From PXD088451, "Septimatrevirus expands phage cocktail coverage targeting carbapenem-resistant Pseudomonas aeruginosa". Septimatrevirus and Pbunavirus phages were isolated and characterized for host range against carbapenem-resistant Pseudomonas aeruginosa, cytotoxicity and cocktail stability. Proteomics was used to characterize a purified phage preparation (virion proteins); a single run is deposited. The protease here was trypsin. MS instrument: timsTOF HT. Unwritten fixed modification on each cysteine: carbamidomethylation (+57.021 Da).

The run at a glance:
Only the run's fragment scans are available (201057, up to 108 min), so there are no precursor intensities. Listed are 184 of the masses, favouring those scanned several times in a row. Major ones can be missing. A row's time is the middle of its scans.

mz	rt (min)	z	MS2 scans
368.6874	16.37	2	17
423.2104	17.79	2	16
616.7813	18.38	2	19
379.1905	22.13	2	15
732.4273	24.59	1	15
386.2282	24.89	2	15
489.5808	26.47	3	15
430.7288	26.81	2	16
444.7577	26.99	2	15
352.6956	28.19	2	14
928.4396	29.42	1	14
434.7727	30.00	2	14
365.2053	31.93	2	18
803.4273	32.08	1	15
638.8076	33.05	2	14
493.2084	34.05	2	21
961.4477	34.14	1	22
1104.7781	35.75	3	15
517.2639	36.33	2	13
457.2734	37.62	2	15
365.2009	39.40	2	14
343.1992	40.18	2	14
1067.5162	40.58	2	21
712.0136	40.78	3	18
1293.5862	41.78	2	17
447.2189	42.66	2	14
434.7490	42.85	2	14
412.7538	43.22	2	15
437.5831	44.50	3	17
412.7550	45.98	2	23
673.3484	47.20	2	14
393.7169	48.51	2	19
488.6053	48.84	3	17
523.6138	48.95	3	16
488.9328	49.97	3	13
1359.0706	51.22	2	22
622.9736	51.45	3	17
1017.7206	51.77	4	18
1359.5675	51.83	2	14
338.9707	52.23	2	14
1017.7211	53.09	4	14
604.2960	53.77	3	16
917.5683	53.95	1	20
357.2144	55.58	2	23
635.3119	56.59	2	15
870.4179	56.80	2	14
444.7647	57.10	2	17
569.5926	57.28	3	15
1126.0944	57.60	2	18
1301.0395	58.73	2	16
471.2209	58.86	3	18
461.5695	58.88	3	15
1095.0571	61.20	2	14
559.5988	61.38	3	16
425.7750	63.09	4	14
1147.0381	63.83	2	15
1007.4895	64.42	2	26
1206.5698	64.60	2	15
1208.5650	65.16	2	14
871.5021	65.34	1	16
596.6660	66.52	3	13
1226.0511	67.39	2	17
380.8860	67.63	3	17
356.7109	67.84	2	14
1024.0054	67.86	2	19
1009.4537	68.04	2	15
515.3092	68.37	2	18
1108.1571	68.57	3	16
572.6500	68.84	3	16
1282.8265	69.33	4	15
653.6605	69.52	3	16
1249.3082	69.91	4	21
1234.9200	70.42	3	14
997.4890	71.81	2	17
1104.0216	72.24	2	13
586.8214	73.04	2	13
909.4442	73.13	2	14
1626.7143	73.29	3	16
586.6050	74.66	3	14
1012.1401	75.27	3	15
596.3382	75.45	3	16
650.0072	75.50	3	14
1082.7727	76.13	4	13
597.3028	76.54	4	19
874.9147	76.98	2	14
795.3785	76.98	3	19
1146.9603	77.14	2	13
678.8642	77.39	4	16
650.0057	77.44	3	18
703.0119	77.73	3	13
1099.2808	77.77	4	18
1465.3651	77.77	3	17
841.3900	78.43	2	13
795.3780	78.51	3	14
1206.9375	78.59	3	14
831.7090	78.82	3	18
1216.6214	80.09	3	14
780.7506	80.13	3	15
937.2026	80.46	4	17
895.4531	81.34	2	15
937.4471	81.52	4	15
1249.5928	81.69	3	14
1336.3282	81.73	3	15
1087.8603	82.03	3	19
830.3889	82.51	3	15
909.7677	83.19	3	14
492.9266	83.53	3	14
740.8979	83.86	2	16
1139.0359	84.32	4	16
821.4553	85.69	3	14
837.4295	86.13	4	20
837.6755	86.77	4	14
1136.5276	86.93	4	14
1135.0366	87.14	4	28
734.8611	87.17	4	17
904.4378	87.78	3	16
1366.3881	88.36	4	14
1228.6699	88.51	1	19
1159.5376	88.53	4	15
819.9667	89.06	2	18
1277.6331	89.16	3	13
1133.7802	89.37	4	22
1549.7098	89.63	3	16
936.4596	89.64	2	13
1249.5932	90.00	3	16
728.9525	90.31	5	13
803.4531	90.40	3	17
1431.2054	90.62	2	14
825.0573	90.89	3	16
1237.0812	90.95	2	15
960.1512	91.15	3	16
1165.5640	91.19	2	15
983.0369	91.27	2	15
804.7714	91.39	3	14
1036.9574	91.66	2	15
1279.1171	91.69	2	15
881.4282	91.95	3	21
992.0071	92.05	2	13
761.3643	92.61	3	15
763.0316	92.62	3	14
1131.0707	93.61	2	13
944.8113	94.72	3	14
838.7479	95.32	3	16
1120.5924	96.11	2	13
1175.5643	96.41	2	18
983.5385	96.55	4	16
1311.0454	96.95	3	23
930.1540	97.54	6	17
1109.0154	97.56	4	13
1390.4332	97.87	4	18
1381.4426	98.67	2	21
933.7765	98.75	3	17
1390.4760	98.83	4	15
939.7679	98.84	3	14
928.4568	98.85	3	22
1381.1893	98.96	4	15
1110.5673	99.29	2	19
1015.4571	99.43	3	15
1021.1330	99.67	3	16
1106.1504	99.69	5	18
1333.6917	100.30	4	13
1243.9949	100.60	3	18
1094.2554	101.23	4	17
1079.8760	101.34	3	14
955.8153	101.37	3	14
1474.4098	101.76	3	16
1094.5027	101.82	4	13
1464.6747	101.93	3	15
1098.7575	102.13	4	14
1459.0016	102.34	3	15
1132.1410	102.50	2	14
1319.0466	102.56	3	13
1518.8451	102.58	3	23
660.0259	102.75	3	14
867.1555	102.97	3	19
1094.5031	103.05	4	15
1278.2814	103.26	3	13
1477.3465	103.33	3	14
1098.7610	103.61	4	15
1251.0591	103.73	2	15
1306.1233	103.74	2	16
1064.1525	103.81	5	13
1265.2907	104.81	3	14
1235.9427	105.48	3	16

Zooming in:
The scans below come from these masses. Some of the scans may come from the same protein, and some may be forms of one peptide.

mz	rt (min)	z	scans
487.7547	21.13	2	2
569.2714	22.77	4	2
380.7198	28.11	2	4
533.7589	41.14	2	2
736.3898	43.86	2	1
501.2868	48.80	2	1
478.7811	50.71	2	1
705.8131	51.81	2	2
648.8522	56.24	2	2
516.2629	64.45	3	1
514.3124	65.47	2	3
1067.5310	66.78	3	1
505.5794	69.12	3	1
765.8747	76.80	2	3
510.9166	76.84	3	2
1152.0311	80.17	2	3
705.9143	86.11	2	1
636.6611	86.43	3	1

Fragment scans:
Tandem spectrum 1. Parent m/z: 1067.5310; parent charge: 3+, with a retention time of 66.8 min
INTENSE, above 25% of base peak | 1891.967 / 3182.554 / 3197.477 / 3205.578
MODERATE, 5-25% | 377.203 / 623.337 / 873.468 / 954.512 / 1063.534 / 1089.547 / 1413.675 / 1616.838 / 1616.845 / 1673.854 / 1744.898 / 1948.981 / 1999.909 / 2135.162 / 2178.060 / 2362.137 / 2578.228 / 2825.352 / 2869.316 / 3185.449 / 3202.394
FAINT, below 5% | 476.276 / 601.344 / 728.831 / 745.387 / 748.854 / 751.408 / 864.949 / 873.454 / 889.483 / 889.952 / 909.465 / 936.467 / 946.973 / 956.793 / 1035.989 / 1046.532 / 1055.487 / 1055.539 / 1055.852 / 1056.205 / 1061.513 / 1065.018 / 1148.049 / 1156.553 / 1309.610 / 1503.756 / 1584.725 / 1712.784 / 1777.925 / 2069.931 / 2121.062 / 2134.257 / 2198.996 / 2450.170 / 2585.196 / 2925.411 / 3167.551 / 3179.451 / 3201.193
Sequence: GAIPHQTAILQAGTEQGAFGDNNASQFVTEK
Posterior probability: 99%
Fragment annotation: 377.203 [y3] | 476.276 [y4] | 601.344 [b12 2+] | 623.337 [y5] | 728.831 [y13 2+] | 751.408 [y6] | 889.483 [b9] | 909.465 [y8] | 1035.989 [y20 2+] | 1061.513 [precursor-H2O 3+] | 1089.547 [b22 2+] | 1148.049 [y22-NH3 2+] | 1156.553 [y22 2+] | 1309.610 [y12] | 1584.725 [y15] | 1616.838 [b16] | 1673.854 [b17] | 1712.784 [y16] | 1744.898 [b18] | 1891.967 [b19] | 1948.981 [b20] | 1999.909 [y19] | 2178.060 [b22] | 2198.996 [y21] | 2450.170 [b25] | 2578.228 [b26] | 2925.411 [b29]

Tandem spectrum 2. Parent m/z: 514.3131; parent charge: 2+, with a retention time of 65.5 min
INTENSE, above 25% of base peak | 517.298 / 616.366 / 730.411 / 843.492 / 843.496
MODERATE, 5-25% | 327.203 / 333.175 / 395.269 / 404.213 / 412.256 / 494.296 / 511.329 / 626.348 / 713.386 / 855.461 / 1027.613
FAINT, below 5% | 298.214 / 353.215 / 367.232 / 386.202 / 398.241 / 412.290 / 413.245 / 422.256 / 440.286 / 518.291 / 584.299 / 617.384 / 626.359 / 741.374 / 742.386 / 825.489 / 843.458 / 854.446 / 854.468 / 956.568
Sequence: ALLNVIADAK
Posterior probability: 99%
Fragment annotation: 298.214 [b3] | 327.203 [int(LNV)] | 333.175 [y3] | 386.202 [y4-H2O] | 398.241 [int(NVIA)] | 404.213 [y4] | 412.256 [b4] | 413.245 [y8-H2O 2+] | 422.256 [y8 2+] | 440.286 [int(LLNV)] | 494.296 [b5-NH3] | 511.329 [b5] | 517.298 [y5] | 616.366 [y6] | 713.386 [y7-NH3] | 730.411 [y7] | 825.489 [y8-H2O] | 843.492 [y8] | 956.568 [y9] | 1027.613 [precursor]

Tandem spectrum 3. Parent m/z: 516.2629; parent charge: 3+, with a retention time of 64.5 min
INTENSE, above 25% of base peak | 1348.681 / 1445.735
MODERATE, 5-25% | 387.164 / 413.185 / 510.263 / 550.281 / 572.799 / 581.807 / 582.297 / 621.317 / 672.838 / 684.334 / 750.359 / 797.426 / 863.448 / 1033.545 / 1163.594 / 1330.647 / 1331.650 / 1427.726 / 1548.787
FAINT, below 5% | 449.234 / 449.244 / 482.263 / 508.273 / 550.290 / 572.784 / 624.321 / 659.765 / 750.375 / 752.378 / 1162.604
Sequence: TPWEAVLEATHHR
Posterior probability: 99%
Fragment annotation: 387.164 [int(WEA)] | 413.185 [int(PWE)] | 449.234 [y3] | 508.273 [y9-H2O 2+] | 510.263 [precursor-H2O 3+] | 550.281 [y4] | 572.799 [y10-H2O 2+] | 581.807 [y10 2+] | 621.317 [y5] | 684.334 [b6] | 750.359 [y6] | 797.426 [b7] | 863.448 [y7] | 1033.545 [y9] | 1162.604 [y10] | 1330.647 [y11-H2O] | 1331.650 [y11-NH3] | 1348.681 [y11] | 1427.726 [y12-H2O] | 1445.735 [y12]

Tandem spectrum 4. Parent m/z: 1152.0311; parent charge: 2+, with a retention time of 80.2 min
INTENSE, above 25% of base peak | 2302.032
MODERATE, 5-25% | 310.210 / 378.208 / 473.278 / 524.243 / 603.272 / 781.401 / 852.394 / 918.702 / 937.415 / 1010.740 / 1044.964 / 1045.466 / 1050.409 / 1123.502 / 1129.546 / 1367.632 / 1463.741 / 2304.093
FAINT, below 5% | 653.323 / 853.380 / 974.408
Sequence: TLYLDEDSWSAAVVDQYDGR
Posterior probability: 90%
Fragment annotation: 378.208 [b3] | 473.278 [b4-H2O] | 852.394 [y7] | 937.415 [b8] | 1044.964 [y18 2+] | 1045.466 [y18 2+ isotope] | 1123.502 [b9]

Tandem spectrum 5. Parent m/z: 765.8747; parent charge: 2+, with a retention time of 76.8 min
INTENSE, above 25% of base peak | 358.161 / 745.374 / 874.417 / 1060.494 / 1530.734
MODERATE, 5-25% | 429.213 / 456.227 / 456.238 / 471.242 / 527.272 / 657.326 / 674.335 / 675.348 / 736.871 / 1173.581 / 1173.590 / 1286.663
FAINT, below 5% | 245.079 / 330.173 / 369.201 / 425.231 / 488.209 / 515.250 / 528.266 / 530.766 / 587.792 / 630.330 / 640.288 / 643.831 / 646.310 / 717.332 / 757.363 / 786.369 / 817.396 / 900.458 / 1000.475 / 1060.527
Sequence: DEILWEAFASGHR
Posterior probability: 99%
Fragment annotation: 245.079 [b2] | 358.161 [b3] | 369.201 [y3] | 429.213 [int(LWE)] | 456.227 [y4] | 471.242 [b4] | 527.272 [y5] | 643.831 [y11 2+] | 657.326 [b5] | 674.335 [y6] | 745.374 [y7] | 757.363 [precursor-NH3 2+] | 786.369 [b6] | 874.417 [y8] | 1060.494 [y9] | 1173.581 [y10] | 1286.663 [y11] | 1530.734 [precursor]

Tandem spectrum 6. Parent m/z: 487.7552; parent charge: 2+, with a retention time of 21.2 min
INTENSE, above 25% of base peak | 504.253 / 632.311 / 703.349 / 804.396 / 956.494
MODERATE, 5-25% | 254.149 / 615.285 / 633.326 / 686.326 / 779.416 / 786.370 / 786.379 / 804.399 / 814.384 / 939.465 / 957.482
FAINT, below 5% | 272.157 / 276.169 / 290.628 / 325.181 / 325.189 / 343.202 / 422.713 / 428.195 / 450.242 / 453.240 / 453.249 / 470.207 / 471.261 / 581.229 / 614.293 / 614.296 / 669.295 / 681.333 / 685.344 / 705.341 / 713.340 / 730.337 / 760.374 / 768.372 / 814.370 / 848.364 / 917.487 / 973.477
Sequence: GLTAQNNTR
Posterior probability: 99%
Fragment annotation: 254.149 [b3-H2O] | 272.157 [b3] | 276.169 [y2] | 325.189 [b4-H2O] | 343.202 [b4] | 450.242 [y8-H2O 2+] | 453.249 [b5-H2O] | 471.261 [b5] | 504.253 [y4] | 614.296 [y5-H2O] | 615.285 [y5-NH3] | 632.311 [y5] | 681.333 [b7-H2O] | 685.344 [y6-H2O] | 686.326 [y6-NH3] | 703.349 [y6] | 786.379 [y7-H2O] | 804.396 [y7] | 917.487 [y8]

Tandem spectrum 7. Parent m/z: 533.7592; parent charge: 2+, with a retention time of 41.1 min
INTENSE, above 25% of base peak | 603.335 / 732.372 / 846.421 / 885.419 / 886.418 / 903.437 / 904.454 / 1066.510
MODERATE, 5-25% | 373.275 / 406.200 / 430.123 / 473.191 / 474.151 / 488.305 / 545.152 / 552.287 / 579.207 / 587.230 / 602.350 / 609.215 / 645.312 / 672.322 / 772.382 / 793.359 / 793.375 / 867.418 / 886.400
Sequence: YGNEDDIIK
Posterior probability: 99%
Fragment annotation: 373.275 [y3] | 488.305 [y4] | 579.207 [b5] | 603.335 [y5] | 732.372 [y6] | 846.421 [y7] | 885.419 [y8-H2O] | 886.418 [y8-NH3] | 903.437 [y8]

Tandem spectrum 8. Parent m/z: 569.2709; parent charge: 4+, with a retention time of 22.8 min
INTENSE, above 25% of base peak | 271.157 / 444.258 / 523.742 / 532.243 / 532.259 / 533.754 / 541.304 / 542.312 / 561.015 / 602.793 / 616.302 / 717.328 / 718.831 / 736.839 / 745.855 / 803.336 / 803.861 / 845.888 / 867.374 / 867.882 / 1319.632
Sequence: KRGEHPDDQPASDGDQPPATR
Posterior probability: 90%
Fragment annotation: 271.157 [y5 2+] | 444.258 [y4] | 523.742 [b9-NH3 2+] | 532.243 [b9 2+] | 541.304 [y5] | 616.302 [b11 2+] | 717.328 [b13 2+] | 718.831 [y14-H2O 2+] | 736.839 [b14-H2O 2+] | 803.336 [b15 2+] | 867.374 [b16 2+]

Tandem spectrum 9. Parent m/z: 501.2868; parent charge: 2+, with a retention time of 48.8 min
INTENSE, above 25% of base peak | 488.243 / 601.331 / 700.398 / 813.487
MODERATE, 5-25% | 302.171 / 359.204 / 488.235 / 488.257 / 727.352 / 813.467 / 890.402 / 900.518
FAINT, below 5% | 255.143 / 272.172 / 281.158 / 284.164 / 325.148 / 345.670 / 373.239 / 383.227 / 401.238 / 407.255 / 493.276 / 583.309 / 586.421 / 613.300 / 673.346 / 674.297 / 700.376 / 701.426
Sequence: TSLVLESPR
Posterior probability: 99%
Fragment annotation: 255.143 [y2-NH3] | 272.172 [y2] | 284.164 [b3-H2O] | 302.171 [b3] | 359.204 [y3] | 383.227 [b4-H2O] | 401.238 [b4] | 488.243 [y4] | 601.331 [y5] | 700.398 [y6] | 813.487 [y7] | 900.518 [y8]

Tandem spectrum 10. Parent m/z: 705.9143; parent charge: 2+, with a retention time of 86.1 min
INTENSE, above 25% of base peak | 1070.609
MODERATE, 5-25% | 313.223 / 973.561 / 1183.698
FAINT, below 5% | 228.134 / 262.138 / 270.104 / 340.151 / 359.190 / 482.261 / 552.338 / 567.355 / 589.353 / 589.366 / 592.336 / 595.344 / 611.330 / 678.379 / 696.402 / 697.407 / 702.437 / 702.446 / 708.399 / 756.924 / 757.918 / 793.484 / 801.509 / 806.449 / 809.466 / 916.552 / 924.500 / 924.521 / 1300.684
Sequence: GGLLPGDVILTIDK
Posterior probability: 99%
Fragment annotation: 228.134 [b3] | 262.138 [y2] | 482.261 [int(PGDVI)] | 589.353 [y5] | 595.344 [int(PGDVIL)] | 697.407 [precursor-NH3 2+] | 702.437 [y6] | 801.509 [y7] | 916.552 [y8] | 973.561 [y9] | 1070.609 [y10] | 1183.698 [y11]

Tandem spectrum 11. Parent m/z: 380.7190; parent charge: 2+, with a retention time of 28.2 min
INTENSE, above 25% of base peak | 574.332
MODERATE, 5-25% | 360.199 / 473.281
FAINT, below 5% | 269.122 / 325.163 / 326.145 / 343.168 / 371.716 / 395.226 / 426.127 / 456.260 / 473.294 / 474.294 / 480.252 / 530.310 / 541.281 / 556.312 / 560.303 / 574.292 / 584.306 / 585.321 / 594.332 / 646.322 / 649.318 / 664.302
Sequence: SVTLGQR
Posterior probability: 75%
Fragment annotation: 343.168 [y3-NH3] | 360.199 [y3] | 371.716 [precursor-H2O 2+] | 456.260 [y4-NH3] | 473.281 [y4] | 556.312 [y5-H2O] | 574.332 [y5]

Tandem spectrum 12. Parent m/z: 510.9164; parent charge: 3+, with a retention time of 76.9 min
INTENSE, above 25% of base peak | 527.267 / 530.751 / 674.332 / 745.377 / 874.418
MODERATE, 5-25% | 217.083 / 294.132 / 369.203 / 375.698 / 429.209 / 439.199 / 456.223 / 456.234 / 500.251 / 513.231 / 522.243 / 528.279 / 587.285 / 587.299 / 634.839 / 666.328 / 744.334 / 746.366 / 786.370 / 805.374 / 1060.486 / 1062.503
Same neutral mass as scan 5, in a different charge state and at about the same time. Recurring here: that scan's b6, y3, y4, y5, y6, y7, y8 and y9.
Sequence: DEILWEAFASGHR
Posterior probability: 99%
Fragment annotation: 217.083 [a2] | 369.203 [y3] | 439.199 [y4-NH3] | 456.234 [y4] | 500.251 [int(LWEA)] | 522.243 [y9-NH3 2+] | 527.267 [y5] | 530.751 [y9 2+] | 587.299 [y10 2+] | 634.839 [y11-H2O 2+] | 674.332 [y6] | 745.377 [y7] | 786.370 [b6] | 874.418 [y8] | 1060.486 [y9]

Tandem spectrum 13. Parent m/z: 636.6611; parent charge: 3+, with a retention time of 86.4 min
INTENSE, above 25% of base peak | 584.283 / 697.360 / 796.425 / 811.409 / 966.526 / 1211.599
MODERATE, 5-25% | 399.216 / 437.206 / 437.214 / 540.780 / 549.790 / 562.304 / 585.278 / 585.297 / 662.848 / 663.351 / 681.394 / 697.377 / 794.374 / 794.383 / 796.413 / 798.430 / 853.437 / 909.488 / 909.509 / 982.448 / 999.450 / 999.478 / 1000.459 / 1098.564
Sequence: KPVEINDLGMNLFFDR
Posterior probability: 99%
Fragment annotation: 437.214 [y3] | 540.780 [b10-NH3 2+] | 584.283 [y4] | 662.848 [b12 2+] | 663.351 [b12 2+ isotope] | 681.394 [b6] | 697.360 [y5] | 794.383 [y6-NH3] | 796.425 [b7] | 811.409 [y6] | 909.509 [b8] | 966.526 [b9] | 982.448 [y8-NH3] | 999.478 [y8] | 1211.599 [b11]

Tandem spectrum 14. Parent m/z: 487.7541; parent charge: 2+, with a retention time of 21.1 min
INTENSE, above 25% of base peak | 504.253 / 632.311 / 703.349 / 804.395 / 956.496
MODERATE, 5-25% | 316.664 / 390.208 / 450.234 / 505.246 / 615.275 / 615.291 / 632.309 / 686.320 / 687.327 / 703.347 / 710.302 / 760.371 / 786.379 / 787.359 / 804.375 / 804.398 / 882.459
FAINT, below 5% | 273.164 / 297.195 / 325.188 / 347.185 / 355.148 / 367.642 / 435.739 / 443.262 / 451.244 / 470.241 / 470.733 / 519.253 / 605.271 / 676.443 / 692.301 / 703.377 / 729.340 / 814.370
The same precursor as scan 6 and at about the same time. The peaks in common include scan 6's y4, y5, y6 and y7.
Sequence: GLTAQNNTR
Posterior probability: 99%
Fragment annotation: 325.188 [b4-H2O] | 390.208 [y3] | 450.234 [y8-H2O 2+] | 504.253 [y4] | 632.311 [y5] | 686.320 [y6-NH3] | 703.347 [y6] | 786.379 [y7-H2O] | 804.395 [y7]

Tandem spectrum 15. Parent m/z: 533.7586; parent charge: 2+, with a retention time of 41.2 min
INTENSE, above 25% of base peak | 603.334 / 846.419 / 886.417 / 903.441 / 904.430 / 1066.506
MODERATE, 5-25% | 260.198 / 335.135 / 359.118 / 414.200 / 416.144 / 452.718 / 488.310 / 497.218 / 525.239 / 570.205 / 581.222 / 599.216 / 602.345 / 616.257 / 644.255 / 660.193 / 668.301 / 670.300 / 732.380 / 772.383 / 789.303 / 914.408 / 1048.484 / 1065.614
The same precursor as scan 7 and at about the same time. Shared peaks include that scan's y4, y5, y6, y7 and y8.
Sequence: YGNEDDIIK
Posterior probability: 99%
Fragment annotation: 260.198 [y2] | 335.135 [b3] | 359.118 [int(NED)] | 416.144 [int(GNED)] | 488.310 [y4] | 525.239 [precursor-NH3 2+] | 603.334 [y5] | 732.380 [y6] | 789.303 [b7-H2O] | 846.419 [y7] | 886.417 [y8-NH3] | 903.441 [y8] | 1066.506 [precursor]

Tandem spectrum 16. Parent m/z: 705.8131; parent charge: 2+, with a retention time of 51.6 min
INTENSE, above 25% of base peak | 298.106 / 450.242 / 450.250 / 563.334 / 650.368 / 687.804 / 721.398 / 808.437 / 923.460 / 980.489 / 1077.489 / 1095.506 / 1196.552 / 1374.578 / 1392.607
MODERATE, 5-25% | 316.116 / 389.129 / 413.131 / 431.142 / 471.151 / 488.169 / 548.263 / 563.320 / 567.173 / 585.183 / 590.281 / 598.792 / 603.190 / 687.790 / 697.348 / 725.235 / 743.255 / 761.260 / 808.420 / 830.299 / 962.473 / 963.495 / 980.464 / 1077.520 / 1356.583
Sequence: unassigned

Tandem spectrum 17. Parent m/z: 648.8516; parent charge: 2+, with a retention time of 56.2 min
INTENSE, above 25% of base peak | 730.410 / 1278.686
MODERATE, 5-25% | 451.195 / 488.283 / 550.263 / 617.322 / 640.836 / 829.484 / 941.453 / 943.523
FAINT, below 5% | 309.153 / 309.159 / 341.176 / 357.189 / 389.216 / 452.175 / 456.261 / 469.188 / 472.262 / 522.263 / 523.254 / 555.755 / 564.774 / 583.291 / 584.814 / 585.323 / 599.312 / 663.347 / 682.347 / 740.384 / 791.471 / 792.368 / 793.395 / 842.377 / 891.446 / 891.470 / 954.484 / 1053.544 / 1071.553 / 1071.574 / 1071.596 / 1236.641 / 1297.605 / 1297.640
Sequence: QPGANVIEVVDR
Posterior probability: 99%
Fragment annotation: 357.189 [y6-NH3 2+] | 389.216 [y3] | 451.195 [b5-NH3] | 472.262 [y8 2+] | 488.283 [y4] | 550.263 [b6-NH3] | 584.814 [y11 2+] | 599.312 [y5-H2O] | 617.322 [y5] | 663.347 [b7-NH3] | 730.410 [y6] | 829.484 [y7] | 891.446 [b9-NH3] | 943.523 [y8] | 1071.574 [y10]

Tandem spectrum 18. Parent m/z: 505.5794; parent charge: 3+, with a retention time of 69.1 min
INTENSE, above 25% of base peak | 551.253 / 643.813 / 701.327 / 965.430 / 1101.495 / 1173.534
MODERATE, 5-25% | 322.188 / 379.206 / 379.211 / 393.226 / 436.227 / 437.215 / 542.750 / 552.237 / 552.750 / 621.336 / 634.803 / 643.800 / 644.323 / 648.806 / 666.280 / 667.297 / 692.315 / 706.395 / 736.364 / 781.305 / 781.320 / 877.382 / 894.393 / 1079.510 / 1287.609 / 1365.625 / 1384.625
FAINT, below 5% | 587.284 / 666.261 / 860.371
Sequence: LDLAHALDDDGGFR
Posterior probability: 99%
Fragment annotation: 322.188 [y2] | 379.211 [y3] | 393.226 [int(LAHA)] | 436.227 [y4] | 437.215 [int(DLAH)] | 542.750 [y10-H2O 2+] | 551.253 [y5] | 621.336 [b6] | 634.803 [y12-H2O 2+] | 643.813 [y12 2+] | 666.280 [y6] | 692.315 [y13-H2O 2+] | 701.327 [y13 2+] | 781.305 [y7] | 877.382 [y8-NH3] | 894.393 [y8] | 965.430 [y9] | 1079.510 [b10] | 1173.534 [y11] | 1384.625 [y13-NH3]

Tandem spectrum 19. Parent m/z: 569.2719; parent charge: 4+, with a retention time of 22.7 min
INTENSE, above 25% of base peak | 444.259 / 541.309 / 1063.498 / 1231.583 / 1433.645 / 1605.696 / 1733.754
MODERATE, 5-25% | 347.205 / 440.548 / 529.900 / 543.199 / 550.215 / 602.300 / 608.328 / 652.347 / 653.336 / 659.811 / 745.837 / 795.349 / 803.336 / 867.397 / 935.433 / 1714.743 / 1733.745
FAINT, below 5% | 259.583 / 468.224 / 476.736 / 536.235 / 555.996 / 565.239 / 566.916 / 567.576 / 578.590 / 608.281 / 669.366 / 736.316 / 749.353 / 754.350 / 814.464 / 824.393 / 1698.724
Sequence: KRGEHPDDQPASDGDQPPATR
Posterior probability: 99%
Fragment annotation: 347.205 [y3] | 444.259 [y4] | 468.224 [b8 2+] | 541.309 [y5] | 578.590 [b16 3+] | 608.328 [b5] | 652.347 [y6-NH3] | 659.811 [b12 2+] | 669.366 [y6] | 745.837 [b14 2+] | 824.393 [y8-NH3] | 935.433 [b8] | 1063.498 [b9] | 1231.583 [b11] | 1433.645 [b13] | 1605.696 [b15] | 1733.745 [b16]

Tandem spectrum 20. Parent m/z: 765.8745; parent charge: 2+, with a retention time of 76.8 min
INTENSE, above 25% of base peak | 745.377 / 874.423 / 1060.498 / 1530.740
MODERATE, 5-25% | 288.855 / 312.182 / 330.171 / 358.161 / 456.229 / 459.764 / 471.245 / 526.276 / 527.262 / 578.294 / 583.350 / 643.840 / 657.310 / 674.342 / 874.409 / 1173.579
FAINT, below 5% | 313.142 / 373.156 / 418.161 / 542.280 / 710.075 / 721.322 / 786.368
Same precursor as scan 5 and at about the same time. Shared peaks include that scan's y4, y5, y6, y7, y8, y9, y10 and y11 2+.
Sequence: DEILWEAFASGHR
Posterior probability: 99%
Fragment annotation: 312.182 [y2] | 330.171 [a3] | 358.161 [b3] | 456.229 [y4] | 471.245 [b4] | 527.262 [y5] | 578.294 [y10-H2O 2+] | 643.840 [y11 2+] | 657.310 [y6-NH3] | 674.342 [y6] | 745.377 [y7] | 786.368 [b6] | 874.423 [y8] | 1060.498 [y9] | 1173.579 [y10] | 1530.740 [precursor]

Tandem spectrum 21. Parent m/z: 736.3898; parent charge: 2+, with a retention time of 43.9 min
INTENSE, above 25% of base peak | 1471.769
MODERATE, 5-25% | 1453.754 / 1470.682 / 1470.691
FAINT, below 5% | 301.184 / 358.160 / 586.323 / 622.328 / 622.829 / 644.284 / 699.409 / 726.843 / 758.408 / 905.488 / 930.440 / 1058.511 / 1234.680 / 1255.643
Sequence: EVDELKSEAGLPGK
Posterior probability: 45%
Not ruled out: EVDEIKSEAGLPGK (prob. 45%)
The sequence fits with Ile and with Leu.
Fragment annotation (best match): 301.184 [y3] | 622.328 [y12 2+] | 622.829 [y12 2+ isotope] | 758.408 [y8] | 930.440 [b8] | 1058.511 [b10] | 1471.769 [precursor]

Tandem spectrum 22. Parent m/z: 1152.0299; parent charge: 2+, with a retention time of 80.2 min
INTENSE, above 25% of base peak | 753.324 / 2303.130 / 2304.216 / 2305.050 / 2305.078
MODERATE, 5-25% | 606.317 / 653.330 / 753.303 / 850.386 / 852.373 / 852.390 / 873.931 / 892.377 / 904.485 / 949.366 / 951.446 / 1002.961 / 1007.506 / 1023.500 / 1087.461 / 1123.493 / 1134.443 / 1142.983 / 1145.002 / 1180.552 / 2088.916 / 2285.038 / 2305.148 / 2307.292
Sequence: TLYLDEDSWSAAVVDQYDGR
Posterior probability: 90%
Fragment annotation: 606.317 [b5] | 753.324 [y6] | 850.386 [b7] | 852.390 [y7] | 951.446 [y8] | 1123.493 [b9] | 1180.552 [y11] | 2088.916 [y18]

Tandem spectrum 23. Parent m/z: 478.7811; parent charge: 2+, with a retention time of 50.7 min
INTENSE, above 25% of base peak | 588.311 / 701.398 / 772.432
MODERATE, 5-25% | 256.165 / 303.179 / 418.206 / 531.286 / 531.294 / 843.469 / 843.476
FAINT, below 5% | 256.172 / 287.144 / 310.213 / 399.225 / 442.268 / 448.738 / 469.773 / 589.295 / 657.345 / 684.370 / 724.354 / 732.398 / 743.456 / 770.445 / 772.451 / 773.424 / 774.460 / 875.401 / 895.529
Sequence: LAALGLDQR
Posterior probability: 99%
Fragment annotation: 256.165 [b3] | 303.179 [y2] | 399.225 [int(LGLD)] | 418.206 [y3] | 469.773 [precursor-H2O 2+] | 531.286 [y4] | 588.311 [y5] | 684.370 [y6-NH3] | 701.398 [y6] | 772.432 [y7] | 843.469 [y8]

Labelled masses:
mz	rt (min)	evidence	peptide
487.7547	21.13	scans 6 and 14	GLTAQNNTR
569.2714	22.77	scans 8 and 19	KRGEHPDDQPASDGDQPPATR
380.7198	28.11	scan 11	SVTLGQR (uncertain)
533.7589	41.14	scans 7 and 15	YGNEDDIIK
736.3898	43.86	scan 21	EVDELKSEAGLPGK (I or L uncertain)
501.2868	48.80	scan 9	TSLVLESPR
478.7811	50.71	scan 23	LAALGLDQR
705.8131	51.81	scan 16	no label
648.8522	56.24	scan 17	QPGANVIEVVDR
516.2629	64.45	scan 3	TPWEAVLEATHHR
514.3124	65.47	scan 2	ALLNVIADAK
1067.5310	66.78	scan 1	GAIPHQTAILQAGTEQGAFGDNNASQFVTEK
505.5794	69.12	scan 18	LDLAHALDDDGGFR
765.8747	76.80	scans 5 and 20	DEILWEAFASGHR
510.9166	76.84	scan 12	DEILWEAFASGHR
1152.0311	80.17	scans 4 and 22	TLYLDEDSWSAAVVDQYDGR
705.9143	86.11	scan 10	GGLLPGDVILTIDK
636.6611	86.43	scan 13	KPVEINDLGMNLFFDR